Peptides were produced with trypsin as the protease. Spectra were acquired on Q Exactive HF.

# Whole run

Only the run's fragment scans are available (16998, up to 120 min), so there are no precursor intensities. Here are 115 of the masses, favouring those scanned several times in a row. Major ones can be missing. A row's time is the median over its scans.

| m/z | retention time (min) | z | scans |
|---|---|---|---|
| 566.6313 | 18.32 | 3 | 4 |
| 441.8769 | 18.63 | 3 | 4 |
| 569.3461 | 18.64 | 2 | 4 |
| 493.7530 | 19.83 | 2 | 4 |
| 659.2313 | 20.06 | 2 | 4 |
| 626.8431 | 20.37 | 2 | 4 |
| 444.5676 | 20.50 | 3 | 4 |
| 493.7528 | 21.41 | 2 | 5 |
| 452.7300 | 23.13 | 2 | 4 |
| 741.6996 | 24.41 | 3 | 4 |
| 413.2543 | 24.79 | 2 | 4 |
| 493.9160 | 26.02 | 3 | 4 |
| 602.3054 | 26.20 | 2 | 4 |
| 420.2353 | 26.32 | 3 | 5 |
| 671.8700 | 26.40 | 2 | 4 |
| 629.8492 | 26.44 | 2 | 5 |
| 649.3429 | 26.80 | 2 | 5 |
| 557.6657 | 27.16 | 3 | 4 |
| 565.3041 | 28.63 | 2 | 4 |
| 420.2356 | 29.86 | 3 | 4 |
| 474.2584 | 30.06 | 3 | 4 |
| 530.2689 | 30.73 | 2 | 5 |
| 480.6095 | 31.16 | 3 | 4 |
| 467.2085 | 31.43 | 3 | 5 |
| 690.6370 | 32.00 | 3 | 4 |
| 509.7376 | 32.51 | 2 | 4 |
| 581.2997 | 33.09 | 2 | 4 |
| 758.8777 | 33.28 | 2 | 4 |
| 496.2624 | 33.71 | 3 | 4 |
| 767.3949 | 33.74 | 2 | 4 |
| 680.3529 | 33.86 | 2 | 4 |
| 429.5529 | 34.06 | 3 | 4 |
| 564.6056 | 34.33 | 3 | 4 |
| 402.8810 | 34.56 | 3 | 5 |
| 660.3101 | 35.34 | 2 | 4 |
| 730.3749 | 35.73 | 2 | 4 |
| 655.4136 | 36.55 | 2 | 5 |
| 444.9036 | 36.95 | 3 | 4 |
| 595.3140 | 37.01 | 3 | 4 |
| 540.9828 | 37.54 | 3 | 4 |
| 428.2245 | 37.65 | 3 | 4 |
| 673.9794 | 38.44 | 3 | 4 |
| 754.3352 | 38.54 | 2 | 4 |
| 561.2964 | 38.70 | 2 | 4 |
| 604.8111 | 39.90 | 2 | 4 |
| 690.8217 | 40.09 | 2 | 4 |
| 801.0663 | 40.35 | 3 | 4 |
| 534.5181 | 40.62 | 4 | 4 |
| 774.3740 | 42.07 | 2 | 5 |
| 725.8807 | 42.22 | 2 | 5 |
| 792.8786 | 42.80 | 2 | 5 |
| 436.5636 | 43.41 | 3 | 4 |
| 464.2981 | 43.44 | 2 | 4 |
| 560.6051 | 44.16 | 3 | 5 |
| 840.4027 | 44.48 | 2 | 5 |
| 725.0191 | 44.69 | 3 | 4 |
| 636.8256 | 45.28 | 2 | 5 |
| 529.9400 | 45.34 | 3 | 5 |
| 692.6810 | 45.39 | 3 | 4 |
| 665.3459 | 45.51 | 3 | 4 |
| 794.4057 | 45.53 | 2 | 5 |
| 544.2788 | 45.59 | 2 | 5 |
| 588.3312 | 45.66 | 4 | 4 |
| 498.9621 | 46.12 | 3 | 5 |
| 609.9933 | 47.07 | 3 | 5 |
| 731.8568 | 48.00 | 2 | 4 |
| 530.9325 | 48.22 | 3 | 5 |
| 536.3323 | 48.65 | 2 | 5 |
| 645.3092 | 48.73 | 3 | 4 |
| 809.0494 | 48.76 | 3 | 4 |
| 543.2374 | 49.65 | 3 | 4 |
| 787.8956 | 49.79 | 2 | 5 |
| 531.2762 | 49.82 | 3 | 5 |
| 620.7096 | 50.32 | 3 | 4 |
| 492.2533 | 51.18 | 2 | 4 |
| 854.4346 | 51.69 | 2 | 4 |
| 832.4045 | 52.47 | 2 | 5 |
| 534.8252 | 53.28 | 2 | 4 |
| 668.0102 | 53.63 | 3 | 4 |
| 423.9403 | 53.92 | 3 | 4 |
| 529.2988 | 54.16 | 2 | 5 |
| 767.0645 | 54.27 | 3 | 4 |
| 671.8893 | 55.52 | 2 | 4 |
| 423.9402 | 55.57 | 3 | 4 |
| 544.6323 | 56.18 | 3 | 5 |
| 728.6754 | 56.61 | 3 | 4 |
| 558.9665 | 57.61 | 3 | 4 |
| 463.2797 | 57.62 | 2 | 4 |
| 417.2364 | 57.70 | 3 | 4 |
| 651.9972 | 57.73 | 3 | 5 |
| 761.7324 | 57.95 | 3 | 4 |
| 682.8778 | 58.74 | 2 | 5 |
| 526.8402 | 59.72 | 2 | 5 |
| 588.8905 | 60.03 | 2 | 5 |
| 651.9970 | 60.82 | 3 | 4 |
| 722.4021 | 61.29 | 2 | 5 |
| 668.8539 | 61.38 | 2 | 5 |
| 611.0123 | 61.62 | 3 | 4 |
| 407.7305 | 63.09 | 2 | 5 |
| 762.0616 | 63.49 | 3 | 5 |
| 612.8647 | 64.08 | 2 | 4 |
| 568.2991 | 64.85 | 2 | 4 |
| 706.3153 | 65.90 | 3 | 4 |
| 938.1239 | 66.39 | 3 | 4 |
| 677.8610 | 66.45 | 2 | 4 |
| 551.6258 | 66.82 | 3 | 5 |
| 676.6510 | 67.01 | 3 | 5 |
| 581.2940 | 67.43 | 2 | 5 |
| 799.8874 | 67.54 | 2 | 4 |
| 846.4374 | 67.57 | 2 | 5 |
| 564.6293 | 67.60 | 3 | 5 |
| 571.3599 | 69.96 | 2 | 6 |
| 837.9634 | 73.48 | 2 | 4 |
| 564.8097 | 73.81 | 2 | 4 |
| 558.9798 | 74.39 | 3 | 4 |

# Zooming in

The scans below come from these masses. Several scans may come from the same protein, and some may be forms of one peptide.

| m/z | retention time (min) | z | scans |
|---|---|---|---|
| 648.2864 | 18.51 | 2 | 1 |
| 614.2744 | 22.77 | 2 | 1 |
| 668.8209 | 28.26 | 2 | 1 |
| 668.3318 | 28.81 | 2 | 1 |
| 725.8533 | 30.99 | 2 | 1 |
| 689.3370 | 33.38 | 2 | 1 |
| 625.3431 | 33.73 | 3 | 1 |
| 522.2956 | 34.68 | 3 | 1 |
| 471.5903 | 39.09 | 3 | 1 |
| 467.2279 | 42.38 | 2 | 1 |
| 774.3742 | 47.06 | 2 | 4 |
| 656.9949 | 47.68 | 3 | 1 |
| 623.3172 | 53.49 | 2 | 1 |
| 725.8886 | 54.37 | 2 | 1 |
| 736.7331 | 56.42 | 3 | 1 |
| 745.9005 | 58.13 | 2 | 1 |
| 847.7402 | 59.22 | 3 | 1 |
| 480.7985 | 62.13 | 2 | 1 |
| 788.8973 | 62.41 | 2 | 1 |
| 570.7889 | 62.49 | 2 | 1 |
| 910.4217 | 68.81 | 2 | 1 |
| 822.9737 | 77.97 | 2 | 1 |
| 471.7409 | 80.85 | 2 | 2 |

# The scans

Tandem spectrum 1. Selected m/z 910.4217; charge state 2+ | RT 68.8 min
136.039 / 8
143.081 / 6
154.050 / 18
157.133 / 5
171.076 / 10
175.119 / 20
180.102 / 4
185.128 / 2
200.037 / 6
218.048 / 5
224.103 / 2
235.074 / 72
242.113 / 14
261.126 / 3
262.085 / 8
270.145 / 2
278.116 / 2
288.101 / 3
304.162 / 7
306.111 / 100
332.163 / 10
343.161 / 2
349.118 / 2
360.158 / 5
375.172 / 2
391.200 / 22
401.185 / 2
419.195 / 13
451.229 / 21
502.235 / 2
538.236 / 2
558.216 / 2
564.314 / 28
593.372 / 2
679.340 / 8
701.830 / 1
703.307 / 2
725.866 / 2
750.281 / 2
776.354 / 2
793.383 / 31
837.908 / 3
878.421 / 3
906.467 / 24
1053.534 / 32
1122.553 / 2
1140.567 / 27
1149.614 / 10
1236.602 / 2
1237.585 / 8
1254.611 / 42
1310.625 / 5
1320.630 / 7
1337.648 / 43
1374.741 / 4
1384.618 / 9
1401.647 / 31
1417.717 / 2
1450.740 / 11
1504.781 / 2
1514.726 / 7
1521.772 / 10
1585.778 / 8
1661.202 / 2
Peptide: SMSIM(+15.99)NSFINDIFER (prob. 99%)
Fragment matches: 306.111 is b3 | 1337.648 is y11-CH4SO | 1254.611 is y10 | 1053.534 is y8 | 793.383 is y6 | 1401.647 is y11 | 564.314 is y4 | 1140.567 is y9 | 906.467 is y7 | 391.200 is a4 | 451.229 is y3 | 175.119 is y1 | 419.195 is b4 | 1450.740 is y12-CH4SO | 332.163 is int MSI | 1384.618 is y11-NH3 | 679.340 is y5 | 262.085 is int M(+15.99)N | 1237.585 is y10-NH3 | 304.162 is y2 | 1514.726 is y12 | 878.421 is prec-CH4SO 2+ | 288.101 is b3-H2O | 261.126 is int IM(+15.99) | 349.118 is int M(+15.99)NS | 502.235 is b5-CH4SO | 1122.553 is y9-H2O | 278.116 is a3 | 401.185 is b4-H2O | 1236.602 is y10-H2O | 343.161 is int IND | 703.307 is b7-CH4SO | 776.354 is y6-NH3 | 375.172 is int IM(+15.99)N | 750.281 is b7-NH3

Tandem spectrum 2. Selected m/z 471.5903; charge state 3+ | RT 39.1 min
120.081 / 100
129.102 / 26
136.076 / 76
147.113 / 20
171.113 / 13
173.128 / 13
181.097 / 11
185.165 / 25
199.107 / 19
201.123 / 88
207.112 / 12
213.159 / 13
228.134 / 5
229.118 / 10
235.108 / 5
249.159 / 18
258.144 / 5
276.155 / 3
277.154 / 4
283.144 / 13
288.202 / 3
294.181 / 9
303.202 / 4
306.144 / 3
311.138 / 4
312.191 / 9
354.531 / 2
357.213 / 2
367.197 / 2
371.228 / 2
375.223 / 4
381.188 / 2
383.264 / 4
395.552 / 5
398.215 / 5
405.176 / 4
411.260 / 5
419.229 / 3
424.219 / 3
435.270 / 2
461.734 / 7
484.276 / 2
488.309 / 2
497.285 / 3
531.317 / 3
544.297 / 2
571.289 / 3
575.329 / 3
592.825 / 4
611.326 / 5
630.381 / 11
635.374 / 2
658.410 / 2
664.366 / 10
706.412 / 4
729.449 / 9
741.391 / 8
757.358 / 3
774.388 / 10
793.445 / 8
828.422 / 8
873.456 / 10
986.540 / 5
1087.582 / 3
Peptide: DLPTIVYNVNHK (prob. 99%)
Fragment matches: 201.123 is a2 | 136.076 is imm Y | 129.102 is y1-H2O | 147.113 is y1 | 774.388 is y6 | 229.118 is b2 | 873.456 is y7 | 294.181 is int LPT-H2O | 312.191 is int LPT | 986.540 is y8 | 411.260 is int PTIV | 398.215 is y3 | 395.552 is y10 3+ | 611.326 is y5 | 592.825 is y10 2+ | 497.285 is y4 | 757.358 is y6-NH3 | 1087.582 is y9 | 544.297 is y9 2+ | 381.188 is y3-NH3

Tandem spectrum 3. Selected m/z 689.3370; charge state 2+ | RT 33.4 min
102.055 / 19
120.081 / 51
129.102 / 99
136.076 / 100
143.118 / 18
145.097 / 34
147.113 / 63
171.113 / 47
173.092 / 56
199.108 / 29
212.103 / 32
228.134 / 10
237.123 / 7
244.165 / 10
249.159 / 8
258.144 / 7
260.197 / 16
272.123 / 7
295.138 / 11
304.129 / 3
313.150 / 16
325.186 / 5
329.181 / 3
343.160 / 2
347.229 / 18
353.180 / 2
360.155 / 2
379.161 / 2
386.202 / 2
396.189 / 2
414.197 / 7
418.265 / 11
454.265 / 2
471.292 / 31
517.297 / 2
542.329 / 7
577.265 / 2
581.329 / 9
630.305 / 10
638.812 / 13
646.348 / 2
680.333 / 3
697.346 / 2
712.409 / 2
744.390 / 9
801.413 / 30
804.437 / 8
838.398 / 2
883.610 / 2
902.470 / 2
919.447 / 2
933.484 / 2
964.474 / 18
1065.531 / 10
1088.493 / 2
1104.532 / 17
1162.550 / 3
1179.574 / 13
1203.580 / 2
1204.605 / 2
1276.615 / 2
Peptide: TPNTYGYYASLK (prob. 99%)
Fragment matches: 136.076 is imm Y | 129.102 is y1-H2O | 147.113 is y1 | 171.113 is a2 | 212.103 is int PN | 801.413 is y7 | 199.108 is b2 | 347.229 is y3 | 964.474 is y8 | 313.150 is b3 | 260.197 is y2 | 1179.574 is y10 | 638.812 is y11 2+ | 418.265 is y4 | 295.138 is b3-H2O | 1065.531 is y9 | 630.305 is y11-NH3 2+ | 581.329 is y5 | 744.390 is y6 | 414.197 is b4 | 1162.550 is y10-NH3 | 680.333 is prec-H2O 2+ | 577.265 is b5 | 386.202 is a4 | 396.189 is b4-H2O | 379.161 is int NTY | 1276.615 is y11

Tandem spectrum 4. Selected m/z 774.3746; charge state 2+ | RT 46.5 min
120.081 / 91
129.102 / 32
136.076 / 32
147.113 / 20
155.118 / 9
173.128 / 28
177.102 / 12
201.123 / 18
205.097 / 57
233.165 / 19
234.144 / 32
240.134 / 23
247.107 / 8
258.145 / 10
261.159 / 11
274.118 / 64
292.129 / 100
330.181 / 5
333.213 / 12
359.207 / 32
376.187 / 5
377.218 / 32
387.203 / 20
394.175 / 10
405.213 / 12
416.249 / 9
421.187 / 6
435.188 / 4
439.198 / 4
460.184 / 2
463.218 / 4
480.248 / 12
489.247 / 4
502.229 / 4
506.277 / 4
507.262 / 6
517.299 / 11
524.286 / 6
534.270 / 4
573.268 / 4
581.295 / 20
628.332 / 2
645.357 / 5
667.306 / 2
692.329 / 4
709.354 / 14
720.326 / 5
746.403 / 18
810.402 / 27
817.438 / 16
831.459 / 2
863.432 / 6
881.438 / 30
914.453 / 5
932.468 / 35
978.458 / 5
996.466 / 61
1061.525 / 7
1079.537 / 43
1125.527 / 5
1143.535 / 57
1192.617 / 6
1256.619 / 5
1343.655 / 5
Peptide: FGSLFDATQTM(+15.99)VSK (prob. 99%)
Fragment matches: 292.129 is b3 | 120.081 is imm F | 274.118 is b3-H2O | 996.466 is y9 | 205.097 is b2 | 1143.535 is y10 | 1079.537 is y10-CH4SO | 932.468 is y9-CH4SO | 377.218 is a4 | 129.102 is y1-H2O | 234.144 is y2 | 881.438 is y8 | 173.128 is int SL-CO | 810.402 is y7 | 240.134 is int GSL-H2O | 147.113 is y1 | 581.295 is y5 | 387.203 is b4-H2O | 233.165 is int LF-CO | 201.123 is int SL | 746.403 is y7-CH4SO | 817.438 is y8-CH4SO | 709.354 is y6 | 333.213 is y3 | 405.213 is b4 | 480.248 is y4 | 177.102 is a2 | 261.159 is int LF | 517.299 is y5-CH4SO | 258.145 is int GSL | 416.249 is y4-CH4SO | 1192.617 is y11-CH4SO | 863.432 is y8-H2O | 1256.619 is y11 | 978.458 is y9-H2O | 1125.527 is y10-H2O | 376.187 is int LFD | 645.357 is y6-CH4SO | 1343.655 is y12 | 435.188 is int FDAT | 692.329 is y6-NH3 | 534.270 is b5-H2O | 463.218 is y4-NH3 | 667.306 is b6

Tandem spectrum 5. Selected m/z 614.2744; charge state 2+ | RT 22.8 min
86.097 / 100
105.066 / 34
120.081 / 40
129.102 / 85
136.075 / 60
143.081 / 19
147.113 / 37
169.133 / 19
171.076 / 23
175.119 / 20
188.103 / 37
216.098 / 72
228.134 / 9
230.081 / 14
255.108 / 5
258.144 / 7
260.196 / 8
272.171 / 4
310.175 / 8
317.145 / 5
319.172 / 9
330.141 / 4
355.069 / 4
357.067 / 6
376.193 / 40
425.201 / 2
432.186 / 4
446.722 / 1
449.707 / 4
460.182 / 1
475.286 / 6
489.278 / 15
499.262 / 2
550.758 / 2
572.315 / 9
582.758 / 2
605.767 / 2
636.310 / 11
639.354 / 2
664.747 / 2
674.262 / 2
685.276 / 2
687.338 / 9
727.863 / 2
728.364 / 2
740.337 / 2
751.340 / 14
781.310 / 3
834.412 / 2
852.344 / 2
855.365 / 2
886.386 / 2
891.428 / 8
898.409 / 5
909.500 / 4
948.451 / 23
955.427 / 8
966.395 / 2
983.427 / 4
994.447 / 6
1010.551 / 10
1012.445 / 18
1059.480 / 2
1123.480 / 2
Peptide: NTGGFDM(+15.99)IGSGR (prob. 99%)
Fragment matches: 86.097 is imm L/I | 216.098 is b2 | 120.081 is imm F | 376.193 is y4 | 188.103 is a2 | 948.451 is y10-CH4SO | 175.119 is y1 | 1012.445 is y10 | 489.278 is y5 | 751.340 is y7 | 636.310 is y6 | 687.338 is y7-CH4SO | 319.172 is y3 | 572.315 is y6-CH4SO | 955.427 is y9 | 891.428 is y9-CH4SO | 258.144 is int IGS | 994.447 is y10-H2O | 255.108 is b3-H2O | 898.409 is y8 | 330.141 is b4 | 449.707 is y8 2+ | 834.412 is y8-CH4SO | 460.182 is b5-NH3

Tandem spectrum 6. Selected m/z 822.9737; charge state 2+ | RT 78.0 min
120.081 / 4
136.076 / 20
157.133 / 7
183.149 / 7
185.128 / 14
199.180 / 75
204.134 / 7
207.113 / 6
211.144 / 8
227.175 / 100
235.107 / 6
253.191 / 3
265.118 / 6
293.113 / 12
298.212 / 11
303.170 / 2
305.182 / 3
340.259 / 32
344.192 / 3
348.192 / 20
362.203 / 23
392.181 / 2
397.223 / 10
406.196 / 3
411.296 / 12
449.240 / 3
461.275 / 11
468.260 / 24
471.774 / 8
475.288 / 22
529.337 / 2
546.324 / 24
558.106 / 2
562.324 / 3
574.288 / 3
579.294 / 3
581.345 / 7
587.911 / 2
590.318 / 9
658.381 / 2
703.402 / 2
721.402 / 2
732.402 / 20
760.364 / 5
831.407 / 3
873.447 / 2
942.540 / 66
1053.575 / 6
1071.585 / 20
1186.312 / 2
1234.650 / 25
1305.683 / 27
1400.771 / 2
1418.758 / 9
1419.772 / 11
Peptide: IILAYEPIWAIGTGK (prob. 99%)
Fragment matches: 227.175 is b2 | 199.180 is a2 | 942.540 is y9 | 340.259 is b3 | 1305.683 is y12 | 1234.650 is y11 | 468.260 is int PIWA | 546.324 is y6 | 362.203 is y4 | 475.288 is y5 | 136.076 is imm Y | 732.402 is y7 | 348.192 is int LAY | 1071.585 is y10 | 185.128 is int LA | 293.113 is int YE | 411.296 is b4 | 298.212 is int ILA | 1419.772 is y13 13C | 461.275 is int ILAY | 397.223 is int PIW | 1418.758 is y13 | 211.144 is int PI | 471.774 is y9 2+ | 183.149 is int PI-CO | 157.133 is int LA-CO | 204.134 is y2 | 581.345 is int PIWAI | 207.113 is int AY-CO | 1053.575 is y10-H2O | 265.118 is int YE-CO | 235.107 is int AY | 305.182 is y3 | 344.192 is y4-H2O | 703.402 is b6

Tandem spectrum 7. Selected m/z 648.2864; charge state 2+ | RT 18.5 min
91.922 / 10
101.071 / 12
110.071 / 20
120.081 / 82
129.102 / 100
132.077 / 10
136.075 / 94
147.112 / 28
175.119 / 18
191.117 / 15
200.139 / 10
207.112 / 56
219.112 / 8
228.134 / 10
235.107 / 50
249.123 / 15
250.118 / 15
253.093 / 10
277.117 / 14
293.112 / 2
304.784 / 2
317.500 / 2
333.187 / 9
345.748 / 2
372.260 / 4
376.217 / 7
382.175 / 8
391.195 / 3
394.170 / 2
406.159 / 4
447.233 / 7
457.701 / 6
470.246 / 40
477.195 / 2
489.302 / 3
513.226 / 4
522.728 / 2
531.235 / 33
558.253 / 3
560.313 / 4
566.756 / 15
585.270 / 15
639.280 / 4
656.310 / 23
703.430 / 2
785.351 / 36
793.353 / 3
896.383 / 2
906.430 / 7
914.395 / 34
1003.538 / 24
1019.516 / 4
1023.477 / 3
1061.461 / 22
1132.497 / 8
Peptide: YAFEEADHASR (prob. 99%)
Fragment matches: 136.075 is imm Y | 120.081 is imm F | 207.112 is a2 | 235.107 is b2 | 470.246 is y4 | 785.351 is y7 | 914.395 is y8 | 531.235 is y9 2+ | 656.310 is y6 | 1061.461 is y9 | 110.071 is imm H | 175.119 is y1 | 249.123 is int FE-CO | 566.756 is y10 2+ | 191.117 is int AF-CO | 585.270 is y5 | 277.117 is int FE | 253.093 is int DH | 333.187 is y3 | 1132.497 is y10 | 219.112 is int AF | 382.175 is b3 | 457.701 is y8 2+ | 639.280 is prec-H2O 2+ | 406.159 is int FEE | 477.195 is int AFEE | 896.383 is y8-H2O

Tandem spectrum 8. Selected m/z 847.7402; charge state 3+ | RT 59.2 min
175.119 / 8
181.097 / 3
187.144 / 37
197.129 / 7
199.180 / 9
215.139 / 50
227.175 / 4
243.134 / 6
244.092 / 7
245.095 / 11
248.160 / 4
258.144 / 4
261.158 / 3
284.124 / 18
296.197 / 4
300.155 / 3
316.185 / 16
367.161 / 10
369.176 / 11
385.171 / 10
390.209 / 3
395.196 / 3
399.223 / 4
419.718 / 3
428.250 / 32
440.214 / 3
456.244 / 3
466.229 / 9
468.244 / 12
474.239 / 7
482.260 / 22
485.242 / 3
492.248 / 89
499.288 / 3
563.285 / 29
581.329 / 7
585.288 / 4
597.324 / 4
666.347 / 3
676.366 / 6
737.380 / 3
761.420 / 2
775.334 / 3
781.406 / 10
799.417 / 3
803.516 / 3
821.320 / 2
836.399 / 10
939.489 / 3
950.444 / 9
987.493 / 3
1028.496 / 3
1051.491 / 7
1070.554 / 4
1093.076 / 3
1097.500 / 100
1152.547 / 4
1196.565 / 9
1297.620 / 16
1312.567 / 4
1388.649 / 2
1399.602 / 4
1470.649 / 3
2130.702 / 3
Peptide: TLTPADTVISAASC(+57.02)TTNC(+57.02)LAPM(+15.99)TK with an M+1 precursor (prob. 99%)
Fragment matches: 492.248 is y4 | 215.139 is b2 | 187.144 is a2 | 428.250 is y4-CH4SO | 563.285 is y5 | 284.124 is int PAD | 316.185 is b3 | 245.095 is int PM(+15.99) | 781.406 is b8-H2O | 385.171 is int TPAD | 836.399 is y7 | 950.444 is y8 | 1051.491 is y9 | 474.239 is y4-H2O | 197.129 is b2-H2O | 676.366 is y6 | 597.324 is int PADTVI | 1152.547 is y10 | 1399.602 is y12 | 1312.567 is y11 | 248.160 is y2 | 987.493 is y9-CH4SO | 1470.649 is y13 | 395.196 is y3 | 799.417 is b8 | 499.288 is y5-CH4SO

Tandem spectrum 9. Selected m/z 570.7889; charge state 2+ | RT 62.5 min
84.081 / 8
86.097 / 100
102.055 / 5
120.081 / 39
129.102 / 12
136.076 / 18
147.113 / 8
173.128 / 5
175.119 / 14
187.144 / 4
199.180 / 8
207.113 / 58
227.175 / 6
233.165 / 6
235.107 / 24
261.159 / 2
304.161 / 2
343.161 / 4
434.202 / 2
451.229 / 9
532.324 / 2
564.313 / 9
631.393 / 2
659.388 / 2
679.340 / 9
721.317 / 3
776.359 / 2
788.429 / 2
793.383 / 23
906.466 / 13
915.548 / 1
Against scan 1, the neutral mass is about 679.27 Da lighter. Shared peaks include scan 1's y1, y2, y3, y4, y5, y6 and y7.
Peptide: SFINDIFER (prob. 99%)
Fragment matches: 86.097 is imm L/I | 207.113 is a2 | 120.081 is imm F | 235.107 is b2 | 793.383 is y6 | 175.119 is y1 | 906.466 is y7 | 451.229 is y3 | 564.313 is y4 | 679.340 is y5 | 233.165 is int FI-CO | 102.055 is imm E | 343.161 is int IND | 434.202 is y3-NH3 | 304.161 is y2 | 261.159 is int FI | 776.359 is y6-NH3

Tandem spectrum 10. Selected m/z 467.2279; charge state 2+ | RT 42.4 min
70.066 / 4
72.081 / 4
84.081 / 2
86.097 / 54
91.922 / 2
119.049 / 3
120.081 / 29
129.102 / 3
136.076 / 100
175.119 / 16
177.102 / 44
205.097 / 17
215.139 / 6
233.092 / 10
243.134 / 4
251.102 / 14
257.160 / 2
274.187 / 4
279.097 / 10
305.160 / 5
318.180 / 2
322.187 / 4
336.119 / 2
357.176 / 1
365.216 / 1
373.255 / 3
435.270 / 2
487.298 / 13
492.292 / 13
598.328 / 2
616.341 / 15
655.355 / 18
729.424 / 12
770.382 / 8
Peptide: YDYGIFR (prob. 99%)
Fragment matches: 136.076 is imm Y | 86.097 is imm L/I | 120.081 is imm F | 655.355 is y5 | 175.119 is y1 | 251.102 is a2 | 492.292 is y4 | 279.097 is b2 | 770.382 is y6 | 305.160 is y2-NH3 | 322.187 is y2 | 435.270 is y3 | 318.180 is int GIF | 336.119 is int DYG

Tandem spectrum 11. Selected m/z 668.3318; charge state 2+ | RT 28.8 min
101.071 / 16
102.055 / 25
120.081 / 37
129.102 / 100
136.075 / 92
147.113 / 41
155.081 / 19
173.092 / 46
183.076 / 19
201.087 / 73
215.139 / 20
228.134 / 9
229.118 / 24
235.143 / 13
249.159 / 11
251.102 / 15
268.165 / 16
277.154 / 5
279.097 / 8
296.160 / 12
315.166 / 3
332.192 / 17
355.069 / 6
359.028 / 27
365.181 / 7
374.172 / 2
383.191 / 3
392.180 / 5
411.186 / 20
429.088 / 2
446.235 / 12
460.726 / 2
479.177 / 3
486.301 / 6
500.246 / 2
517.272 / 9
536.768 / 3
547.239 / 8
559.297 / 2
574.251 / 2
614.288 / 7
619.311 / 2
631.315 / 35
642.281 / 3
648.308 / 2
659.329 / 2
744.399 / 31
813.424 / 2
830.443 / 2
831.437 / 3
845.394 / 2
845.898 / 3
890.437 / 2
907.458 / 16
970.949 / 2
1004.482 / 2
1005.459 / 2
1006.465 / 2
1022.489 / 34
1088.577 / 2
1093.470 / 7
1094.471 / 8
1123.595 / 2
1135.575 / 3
Peptide: EAIDYLNANGQK (prob. 99%)
Fragment matches: 129.102 is y1-H2O | 136.075 is imm Y | 201.087 is b2 | 173.092 is a2 | 147.113 is y1 | 631.315 is y6 | 1022.489 is y9 | 744.399 is y7 | 102.055 is a1 | 229.118 is int ID | 411.186 is b4-H2O | 183.076 is b2-H2O | 332.192 is y3 | 907.458 is y8 | 101.071 is imm Q | 251.102 is int DY-CO | 446.235 is y4 | 296.160 is b3-H2O | 249.159 is int YL-CO | 517.272 is y5 | 228.134 is int LN | 279.097 is int DY | 614.288 is y6-NH3 | 277.154 is int YL | 392.180 is int IDY | 315.166 is y3-NH3 | 1135.575 is y10 | 1006.465 is y9-NH3 13C | 1005.459 is y9-NH3 | 500.246 is y5-NH3 | 659.329 is prec-H2O 2+ | 574.251 is b5-H2O

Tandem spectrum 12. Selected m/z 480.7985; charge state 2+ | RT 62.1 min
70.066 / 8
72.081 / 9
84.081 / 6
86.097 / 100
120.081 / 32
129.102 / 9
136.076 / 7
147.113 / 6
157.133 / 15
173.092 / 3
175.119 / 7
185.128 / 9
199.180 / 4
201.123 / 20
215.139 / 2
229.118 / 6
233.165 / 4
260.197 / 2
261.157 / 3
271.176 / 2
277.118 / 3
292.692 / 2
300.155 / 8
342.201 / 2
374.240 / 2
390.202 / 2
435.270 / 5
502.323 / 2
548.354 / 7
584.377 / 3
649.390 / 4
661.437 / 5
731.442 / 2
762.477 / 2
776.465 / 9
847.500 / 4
Peptide: IADIIFLR (prob. 99%)
Fragment matches: 86.097 is imm L/I | 120.081 is imm F | 201.123 is int DI-CO | 157.133 is a2 | 776.465 is y6 | 185.128 is b2 | 300.155 is b3 | 175.119 is y1 | 548.354 is y4 | 229.118 is int DI | 435.270 is y3 | 661.437 is y5 | 847.500 is y7 | 233.165 is int IF-CO | 261.157 is int IF | 374.240 is int IIF | 342.201 is int DII | 271.176 is y2-NH3

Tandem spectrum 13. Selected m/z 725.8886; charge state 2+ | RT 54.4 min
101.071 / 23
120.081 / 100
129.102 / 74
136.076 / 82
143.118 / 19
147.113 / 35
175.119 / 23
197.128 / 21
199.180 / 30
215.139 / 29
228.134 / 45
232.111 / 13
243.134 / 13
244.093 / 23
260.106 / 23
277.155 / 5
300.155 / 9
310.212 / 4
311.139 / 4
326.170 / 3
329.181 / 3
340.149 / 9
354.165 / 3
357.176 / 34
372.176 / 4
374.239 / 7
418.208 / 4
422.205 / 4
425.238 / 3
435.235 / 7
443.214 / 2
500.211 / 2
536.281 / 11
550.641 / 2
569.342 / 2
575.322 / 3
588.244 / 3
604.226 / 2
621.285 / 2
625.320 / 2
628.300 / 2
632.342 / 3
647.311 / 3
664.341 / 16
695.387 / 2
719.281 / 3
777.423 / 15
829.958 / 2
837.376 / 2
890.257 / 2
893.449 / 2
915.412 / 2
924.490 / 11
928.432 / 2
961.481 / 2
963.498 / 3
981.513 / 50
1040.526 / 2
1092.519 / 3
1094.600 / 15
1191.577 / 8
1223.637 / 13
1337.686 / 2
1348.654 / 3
Peptide: INELGFIQTPYR (prob. 99%)
Fragment matches: 120.081 is imm F | 136.076 is imm Y | 981.513 is y8 | 228.134 is b2 | 357.176 is b3 | 215.139 is int EL-CO | 101.071 is imm Q | 175.119 is y1 | 244.093 is int NE | 664.341 is y5 | 777.423 is y6 | 1094.600 is y9 | 243.134 is int EL | 1223.637 is y10 | 924.490 is y7 | 536.281 is y4 | 300.155 is int ELG | 340.149 is b3-NH3 | 435.235 is y3 | 418.208 is y3-NH3 | 329.181 is a3 | 647.311 is y5-NH3 | 963.498 is y8-H2O | 1337.686 is y11

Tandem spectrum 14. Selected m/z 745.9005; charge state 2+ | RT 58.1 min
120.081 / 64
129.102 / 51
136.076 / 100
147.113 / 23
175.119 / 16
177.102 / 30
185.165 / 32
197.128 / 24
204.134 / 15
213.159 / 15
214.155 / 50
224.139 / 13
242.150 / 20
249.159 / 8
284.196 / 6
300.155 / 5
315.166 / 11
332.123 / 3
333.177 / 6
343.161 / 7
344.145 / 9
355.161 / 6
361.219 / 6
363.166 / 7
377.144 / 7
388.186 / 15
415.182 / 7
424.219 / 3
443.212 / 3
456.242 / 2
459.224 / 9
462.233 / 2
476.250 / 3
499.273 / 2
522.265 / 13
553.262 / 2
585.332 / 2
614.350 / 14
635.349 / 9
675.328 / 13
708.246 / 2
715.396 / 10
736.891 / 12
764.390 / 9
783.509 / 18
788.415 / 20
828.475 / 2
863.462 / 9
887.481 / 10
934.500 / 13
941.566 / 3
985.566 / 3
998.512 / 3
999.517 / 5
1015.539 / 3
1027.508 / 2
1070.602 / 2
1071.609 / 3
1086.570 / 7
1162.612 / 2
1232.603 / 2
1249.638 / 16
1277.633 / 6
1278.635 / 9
Peptide: QIYAQVINDLEGK (prob. 99%)
Fragment matches: 136.076 is imm Y | 129.102 is y1-H2O | 214.155 is a2 | 185.165 is int VI-CO | 147.113 is y1 | 788.415 is y7 | 242.150 is b2 | 1249.638 is y11 | 204.134 is y2 | 213.159 is int VI | 388.186 is b3-NH3 | 675.328 is y6 | 224.139 is b2-H2O | 736.891 is prec-H2O 2+ | 315.166 is y3-H2O | 887.481 is y8 | 459.224 is b4-NH3 | 343.161 is int IND | 415.182 is int DLEG | 1086.570 is y10 | 363.166 is int YAQ | 333.177 is y3 | 300.155 is int LEG | 1015.539 is y9 | 998.512 is y9-NH3 | 476.250 is b4 | 462.233 is int YAQV | 456.242 is int INDL | 1232.603 is y11-NH3 | 499.273 is y9-H2O 2+

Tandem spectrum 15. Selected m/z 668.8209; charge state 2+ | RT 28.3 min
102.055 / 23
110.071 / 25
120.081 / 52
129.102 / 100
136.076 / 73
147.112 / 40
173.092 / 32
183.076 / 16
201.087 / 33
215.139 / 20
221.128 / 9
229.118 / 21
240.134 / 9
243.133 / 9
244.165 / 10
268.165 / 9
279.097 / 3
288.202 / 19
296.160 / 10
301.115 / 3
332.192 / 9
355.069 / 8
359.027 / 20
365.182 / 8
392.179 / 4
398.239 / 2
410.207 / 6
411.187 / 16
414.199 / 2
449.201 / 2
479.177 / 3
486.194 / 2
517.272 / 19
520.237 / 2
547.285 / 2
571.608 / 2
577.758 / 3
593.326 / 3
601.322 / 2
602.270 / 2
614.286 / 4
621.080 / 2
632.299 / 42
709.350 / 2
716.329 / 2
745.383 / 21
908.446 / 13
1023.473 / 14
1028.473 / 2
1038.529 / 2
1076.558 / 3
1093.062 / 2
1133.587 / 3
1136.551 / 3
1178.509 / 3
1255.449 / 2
Against scan 11, this peptide measures about 0.98 Da heavier. The peaks in common include scan 11's b2, y1, y3 and y5. Moved by the same mass: scan 11's y6 to 632.299, y7 to 745.383, y8 to 908.446, y9 to 1023.473, y10 to 1136.551.
Peptide: EAIDYLN(+0.98)ANGQK (prob. 95%)
Fragment matches: 129.102 is y1-H2O | 136.076 is imm Y | 632.299 is y6 | 147.112 is y1 | 201.087 is b2 | 173.092 is a2 | 102.055 is a1 | 745.383 is y7 | 229.118 is int ID | 517.272 is y5 | 183.076 is b2-H2O | 411.187 is b4-H2O | 1023.473 is y9 | 908.446 is y8 | 296.160 is b3-H2O | 332.192 is y3 | 392.179 is int IDY | 279.097 is int DY | 301.115 is int N(+0.98)AN | 1136.551 is y10 | 414.199 is int LN(+0.98)AN

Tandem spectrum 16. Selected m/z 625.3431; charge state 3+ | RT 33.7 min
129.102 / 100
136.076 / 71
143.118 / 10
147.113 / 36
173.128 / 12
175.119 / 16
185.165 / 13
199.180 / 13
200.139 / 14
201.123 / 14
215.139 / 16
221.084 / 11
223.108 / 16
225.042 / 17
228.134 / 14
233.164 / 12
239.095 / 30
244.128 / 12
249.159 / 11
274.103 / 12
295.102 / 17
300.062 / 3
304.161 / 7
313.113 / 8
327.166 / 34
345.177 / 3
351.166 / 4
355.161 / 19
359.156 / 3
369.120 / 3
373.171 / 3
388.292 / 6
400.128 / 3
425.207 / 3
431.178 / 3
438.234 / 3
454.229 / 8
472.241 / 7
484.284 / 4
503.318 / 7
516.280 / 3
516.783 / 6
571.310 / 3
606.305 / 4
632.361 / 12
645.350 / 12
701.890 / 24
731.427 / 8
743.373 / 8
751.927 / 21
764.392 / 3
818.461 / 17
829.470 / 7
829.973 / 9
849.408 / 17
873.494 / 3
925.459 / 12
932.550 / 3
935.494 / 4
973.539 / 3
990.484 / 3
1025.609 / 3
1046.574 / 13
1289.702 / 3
Peptide: ESGVVLDKDLSVEDLKK (prob. 99%)
Fragment matches: 129.102 is y1-H2O | 147.113 is y1 | 701.890 is y12 2+ | 355.161 is b4-H2O | 818.461 is y7 | 1046.574 is y9 | 925.459 is b9-H2O | 632.361 is y5 | 244.128 is int SGV | 274.103 is b3 | 645.350 is y11 2+ | 829.973 is y15 2+ 13C | 454.229 is b5-H2O | 731.427 is y6 | 503.318 is y4 | 472.241 is b5 | 829.470 is y15 2+ | 388.292 is y3 | 345.177 is a4 | 373.171 is b4 | 359.156 is int DKD | 431.178 is int SVED | 1289.702 is y11

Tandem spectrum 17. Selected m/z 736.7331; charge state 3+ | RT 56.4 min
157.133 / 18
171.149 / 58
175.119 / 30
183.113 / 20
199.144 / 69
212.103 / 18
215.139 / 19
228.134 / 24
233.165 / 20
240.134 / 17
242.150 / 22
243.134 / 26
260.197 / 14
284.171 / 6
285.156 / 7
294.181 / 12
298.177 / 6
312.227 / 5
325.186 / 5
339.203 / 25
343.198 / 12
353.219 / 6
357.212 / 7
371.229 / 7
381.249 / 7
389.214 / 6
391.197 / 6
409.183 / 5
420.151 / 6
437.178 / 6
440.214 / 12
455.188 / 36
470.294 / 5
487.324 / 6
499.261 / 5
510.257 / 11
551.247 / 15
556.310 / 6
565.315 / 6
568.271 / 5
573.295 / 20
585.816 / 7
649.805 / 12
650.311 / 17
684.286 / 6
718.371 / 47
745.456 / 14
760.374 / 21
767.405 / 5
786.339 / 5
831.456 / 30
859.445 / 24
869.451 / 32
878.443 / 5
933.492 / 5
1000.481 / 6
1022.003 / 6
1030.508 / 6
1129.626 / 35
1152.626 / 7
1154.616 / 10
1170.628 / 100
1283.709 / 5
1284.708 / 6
Peptide: VVISAPAGNDLPTIVFNTNHK with an M+1 precursor (prob. 90%)
Fragment matches: 1170.628 is y10 | 199.144 is b2 | 171.149 is a2 | 455.188 is int PAGND | 869.451 is y16 2+ | 859.445 is y7 | 760.374 is y6 | 240.134 is int APA | 440.214 is int NDLP | 585.816 is y10 2+ | 381.249 is b4-H2O | 371.229 is int VISA | 284.171 is y2 | 1284.708 is y11 13C | 312.227 is b3 | 499.261 is y4 | 1283.709 is y11 | 470.294 is b5 | 568.271 is int PAGNDL

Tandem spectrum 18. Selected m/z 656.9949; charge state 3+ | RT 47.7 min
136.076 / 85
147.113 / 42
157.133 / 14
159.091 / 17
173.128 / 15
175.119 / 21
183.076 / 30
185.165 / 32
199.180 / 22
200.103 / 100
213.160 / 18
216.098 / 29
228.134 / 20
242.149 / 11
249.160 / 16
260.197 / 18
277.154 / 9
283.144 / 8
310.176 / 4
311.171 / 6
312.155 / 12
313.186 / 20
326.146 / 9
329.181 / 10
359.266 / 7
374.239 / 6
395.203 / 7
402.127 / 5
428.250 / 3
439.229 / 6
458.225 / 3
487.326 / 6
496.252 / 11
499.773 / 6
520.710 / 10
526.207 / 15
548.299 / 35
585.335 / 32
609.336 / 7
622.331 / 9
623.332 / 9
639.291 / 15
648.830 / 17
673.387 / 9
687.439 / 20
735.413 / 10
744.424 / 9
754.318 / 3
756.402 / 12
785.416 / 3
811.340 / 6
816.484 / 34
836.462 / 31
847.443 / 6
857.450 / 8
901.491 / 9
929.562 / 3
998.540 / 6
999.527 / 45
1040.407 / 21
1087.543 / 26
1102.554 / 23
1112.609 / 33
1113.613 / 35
Peptide: AGMHELN(+0.98)GNDIESIQVLK (prob. 99%)
Fragment matches: 147.113 is y1 | 816.484 is y7 | 1040.407 is b10 | 687.439 is y6 | 260.197 is y2 | 639.291 is b6 | 526.207 is b5 | 520.710 is b10 2+ | 359.266 is y3 | 487.326 is y4 | 811.340 is b8 | 929.562 is y8 | 754.318 is b7

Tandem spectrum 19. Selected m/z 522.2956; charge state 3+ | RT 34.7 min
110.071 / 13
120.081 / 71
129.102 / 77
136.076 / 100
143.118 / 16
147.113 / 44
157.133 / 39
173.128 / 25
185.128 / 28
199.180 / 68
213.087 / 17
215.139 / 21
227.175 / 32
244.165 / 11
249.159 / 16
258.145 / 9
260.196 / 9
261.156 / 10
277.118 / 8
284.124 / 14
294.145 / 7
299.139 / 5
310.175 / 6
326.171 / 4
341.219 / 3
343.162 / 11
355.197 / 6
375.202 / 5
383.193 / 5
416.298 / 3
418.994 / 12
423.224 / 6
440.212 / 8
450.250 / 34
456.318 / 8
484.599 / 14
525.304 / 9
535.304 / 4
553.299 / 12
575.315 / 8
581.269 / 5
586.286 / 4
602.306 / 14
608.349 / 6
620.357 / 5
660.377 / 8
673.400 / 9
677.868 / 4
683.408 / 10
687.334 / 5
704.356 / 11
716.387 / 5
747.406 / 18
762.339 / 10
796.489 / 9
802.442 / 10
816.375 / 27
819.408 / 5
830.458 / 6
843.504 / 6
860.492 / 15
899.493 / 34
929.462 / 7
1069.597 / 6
Peptide: LPDAVGIPEEQLRK (prob. 99%)
Fragment matches: 129.102 is y1-H2O | 147.113 is y1 | 899.493 is y7 | 450.250 is y7 2+ | 484.599 is y13 3+ | 553.299 is b6 | 802.442 is y6 | 525.304 is a6 | 673.400 is y5 | 1069.597 is y9 | 620.357 is y11 2+ | 535.304 is y9 2+ | 677.868 is y12 2+ | 326.171 is b3 | 416.298 is y3

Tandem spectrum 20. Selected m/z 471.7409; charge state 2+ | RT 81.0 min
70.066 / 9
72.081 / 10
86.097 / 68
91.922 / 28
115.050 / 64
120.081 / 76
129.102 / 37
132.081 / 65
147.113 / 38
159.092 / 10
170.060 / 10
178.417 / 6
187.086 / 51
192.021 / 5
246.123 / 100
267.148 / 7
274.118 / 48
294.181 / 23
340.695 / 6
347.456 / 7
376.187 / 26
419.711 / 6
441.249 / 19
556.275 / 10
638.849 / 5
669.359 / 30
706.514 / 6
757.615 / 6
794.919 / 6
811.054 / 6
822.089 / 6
Peptide: SWLDFFK (prob. 99%)
Fragment matches: 246.123 is a2 | 120.081 is imm F | 86.097 is imm L/I | 274.118 is b2 | 147.113 is y1 | 129.102 is y1-H2O | 669.359 is y5 | 376.187 is int LDF | 294.181 is y2 | 441.249 is y3 | 159.092 is imm W | 556.275 is y4 | 419.711 is y6-NH3 2+

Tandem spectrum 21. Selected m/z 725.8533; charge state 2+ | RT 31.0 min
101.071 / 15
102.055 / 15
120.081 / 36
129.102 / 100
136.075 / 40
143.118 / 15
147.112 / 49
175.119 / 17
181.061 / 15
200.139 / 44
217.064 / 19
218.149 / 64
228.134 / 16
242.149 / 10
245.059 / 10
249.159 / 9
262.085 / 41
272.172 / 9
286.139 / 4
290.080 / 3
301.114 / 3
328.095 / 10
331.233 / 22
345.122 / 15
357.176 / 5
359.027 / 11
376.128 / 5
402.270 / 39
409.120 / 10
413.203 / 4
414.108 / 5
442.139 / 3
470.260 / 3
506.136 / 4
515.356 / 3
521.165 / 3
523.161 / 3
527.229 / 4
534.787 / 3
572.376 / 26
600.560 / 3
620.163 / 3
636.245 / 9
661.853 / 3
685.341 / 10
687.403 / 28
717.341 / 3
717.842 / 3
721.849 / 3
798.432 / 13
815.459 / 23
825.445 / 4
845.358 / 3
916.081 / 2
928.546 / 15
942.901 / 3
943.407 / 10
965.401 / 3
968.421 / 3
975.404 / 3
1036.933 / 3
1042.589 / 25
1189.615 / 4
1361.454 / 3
Peptide: M(+15.99)NM(+15.99)NLQDGIALAK (prob. 99%)
Fragment matches: 129.102 is y1-H2O | 218.149 is y2 | 147.112 is y1 | 200.139 is y2-H2O | 262.085 is b2 | 402.270 is y4 | 687.403 is y7 | 572.376 is y6 | 1042.589 is y10 | 815.459 is y8 | 331.233 is y3 | 228.134 is int NL | 345.122 is b3-CH4SO | 928.546 is y9 | 101.071 is imm Q | 798.432 is y8-NH3 | 409.120 is b3 | 245.059 is b2-NH3 | 242.149 is int LQ | 636.245 is b5 | 376.128 is int NM(+15.99)N | 357.176 is int LQD | 506.136 is b4-NH3 | 1189.615 is y11 | 286.139 is int DGI | 523.161 is b4 | 717.842 is prec-NH3 2+ 13C | 301.114 is int QDG | 717.341 is prec-NH3 2+ | 515.356 is y5

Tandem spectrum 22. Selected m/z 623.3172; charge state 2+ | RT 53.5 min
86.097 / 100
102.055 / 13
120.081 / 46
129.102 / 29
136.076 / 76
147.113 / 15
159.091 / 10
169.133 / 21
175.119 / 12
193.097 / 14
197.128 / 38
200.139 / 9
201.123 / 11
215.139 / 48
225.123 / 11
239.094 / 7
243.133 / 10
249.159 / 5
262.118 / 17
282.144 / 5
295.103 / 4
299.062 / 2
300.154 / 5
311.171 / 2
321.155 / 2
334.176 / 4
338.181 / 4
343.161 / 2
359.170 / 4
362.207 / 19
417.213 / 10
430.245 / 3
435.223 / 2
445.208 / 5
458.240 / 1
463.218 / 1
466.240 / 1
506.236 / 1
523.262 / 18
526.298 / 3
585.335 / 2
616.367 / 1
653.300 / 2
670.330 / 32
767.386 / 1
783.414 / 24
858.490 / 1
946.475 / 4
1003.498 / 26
Peptide: EIGYLFGQYR (prob. 99%)
Fragment matches: 86.097 is imm L/I | 136.076 is imm Y | 215.139 is a2 | 120.081 is imm F | 670.330 is y5 | 1003.498 is y8 | 783.414 is y6 | 523.262 is y4 | 102.055 is a1 | 175.119 is y1 | 225.123 is b2-H2O | 243.133 is b2 | 445.208 is b4-H2O | 300.154 is b3 | 282.144 is b3-H2O | 334.176 is int IGY | 946.475 is y7 | 338.181 is y2 | 435.223 is a4 | 321.155 is y2-NH3 | 653.300 is y5-NH3 | 466.240 is y3 | 506.236 is y4-NH3 | 463.218 is b4

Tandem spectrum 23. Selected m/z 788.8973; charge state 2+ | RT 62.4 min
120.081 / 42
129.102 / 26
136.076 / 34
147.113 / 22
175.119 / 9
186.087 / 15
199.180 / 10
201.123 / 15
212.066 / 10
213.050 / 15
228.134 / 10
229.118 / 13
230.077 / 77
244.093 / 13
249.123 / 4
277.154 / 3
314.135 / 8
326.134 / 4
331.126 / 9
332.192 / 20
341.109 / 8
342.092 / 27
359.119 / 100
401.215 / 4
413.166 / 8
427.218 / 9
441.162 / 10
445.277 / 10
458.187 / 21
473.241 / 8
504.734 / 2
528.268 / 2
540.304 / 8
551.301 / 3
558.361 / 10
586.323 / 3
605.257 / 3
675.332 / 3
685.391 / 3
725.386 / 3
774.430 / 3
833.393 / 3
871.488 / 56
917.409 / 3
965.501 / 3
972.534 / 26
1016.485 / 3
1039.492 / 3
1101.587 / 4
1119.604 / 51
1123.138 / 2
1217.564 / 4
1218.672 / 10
Peptide: DNEVFTPTDLINAK (prob. 99%)
Fragment matches: 359.119 is b3 | 230.077 is b2 | 871.488 is y8 | 1119.604 is y10 | 120.081 is imm F | 342.092 is b3-NH3 | 129.102 is y1-H2O | 972.534 is y9 | 147.113 is y1 | 458.187 is b4 | 332.192 is y3 | 186.087 is int NA | 213.050 is b2-NH3 | 201.123 is y2-NH3 | 229.118 is int EV | 244.093 is int NE | 558.361 is y5 | 445.277 is y4 | 228.134 is int IN | 212.066 is b2-H2O | 441.162 is b4-NH3 | 1218.672 is y11 | 427.218 is int PTDL | 331.126 is a3 | 314.135 is int PTD | 540.304 is int PTDLI | 341.109 is b3-H2O | 249.123 is int FT | 1101.587 is y10-H2O | 774.430 is y7 | 551.301 is y10-H2O 2+ | 605.257 is b5

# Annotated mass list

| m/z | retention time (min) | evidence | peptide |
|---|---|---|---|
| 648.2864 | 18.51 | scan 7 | YAFEEADHASR |
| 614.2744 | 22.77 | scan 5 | NTGGFDM(+15.99)IGSGR |
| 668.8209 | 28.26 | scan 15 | EAIDYLN(+0.98)ANGQK |
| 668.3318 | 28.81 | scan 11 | EAIDYLNANGQK |
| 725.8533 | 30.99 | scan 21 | M(+15.99)NM(+15.99)NLQDGIALAK |
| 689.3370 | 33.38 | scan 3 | TPNTYGYYASLK |
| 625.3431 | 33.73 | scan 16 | ESGVVLDKDLSVEDLKK |
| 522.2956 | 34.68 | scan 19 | LPDAVGIPEEQLRK |
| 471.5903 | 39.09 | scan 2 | DLPTIVYNVNHK |
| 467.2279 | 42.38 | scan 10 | YDYGIFR |
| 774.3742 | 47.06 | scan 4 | FGSLFDATQTM(+15.99)VSK |
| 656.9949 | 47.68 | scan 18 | AGMHELN(+0.98)GNDIESIQVLK |
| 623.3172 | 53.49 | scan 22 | EIGYLFGQYR |
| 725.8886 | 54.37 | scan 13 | INELGFIQTPYR |
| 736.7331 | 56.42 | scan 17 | VVISAPAGNDLPTIVFNTNHK with an M+1 precursor |
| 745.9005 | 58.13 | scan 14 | QIYAQVINDLEGK |
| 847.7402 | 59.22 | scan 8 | TLTPADTVISAASC(+57.02)TTNC(+57.02)LAPM(+15.99)TK with an M+1 precursor |
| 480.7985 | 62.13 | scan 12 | IADIIFLR |
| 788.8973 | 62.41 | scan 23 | DNEVFTPTDLINAK |
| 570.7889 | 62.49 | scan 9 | SFINDIFER |
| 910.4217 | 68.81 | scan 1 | SMSIM(+15.99)NSFINDIFER |
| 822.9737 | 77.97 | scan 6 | IILAYEPIWAIGTGK |
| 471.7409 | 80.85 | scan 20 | SWLDFFK |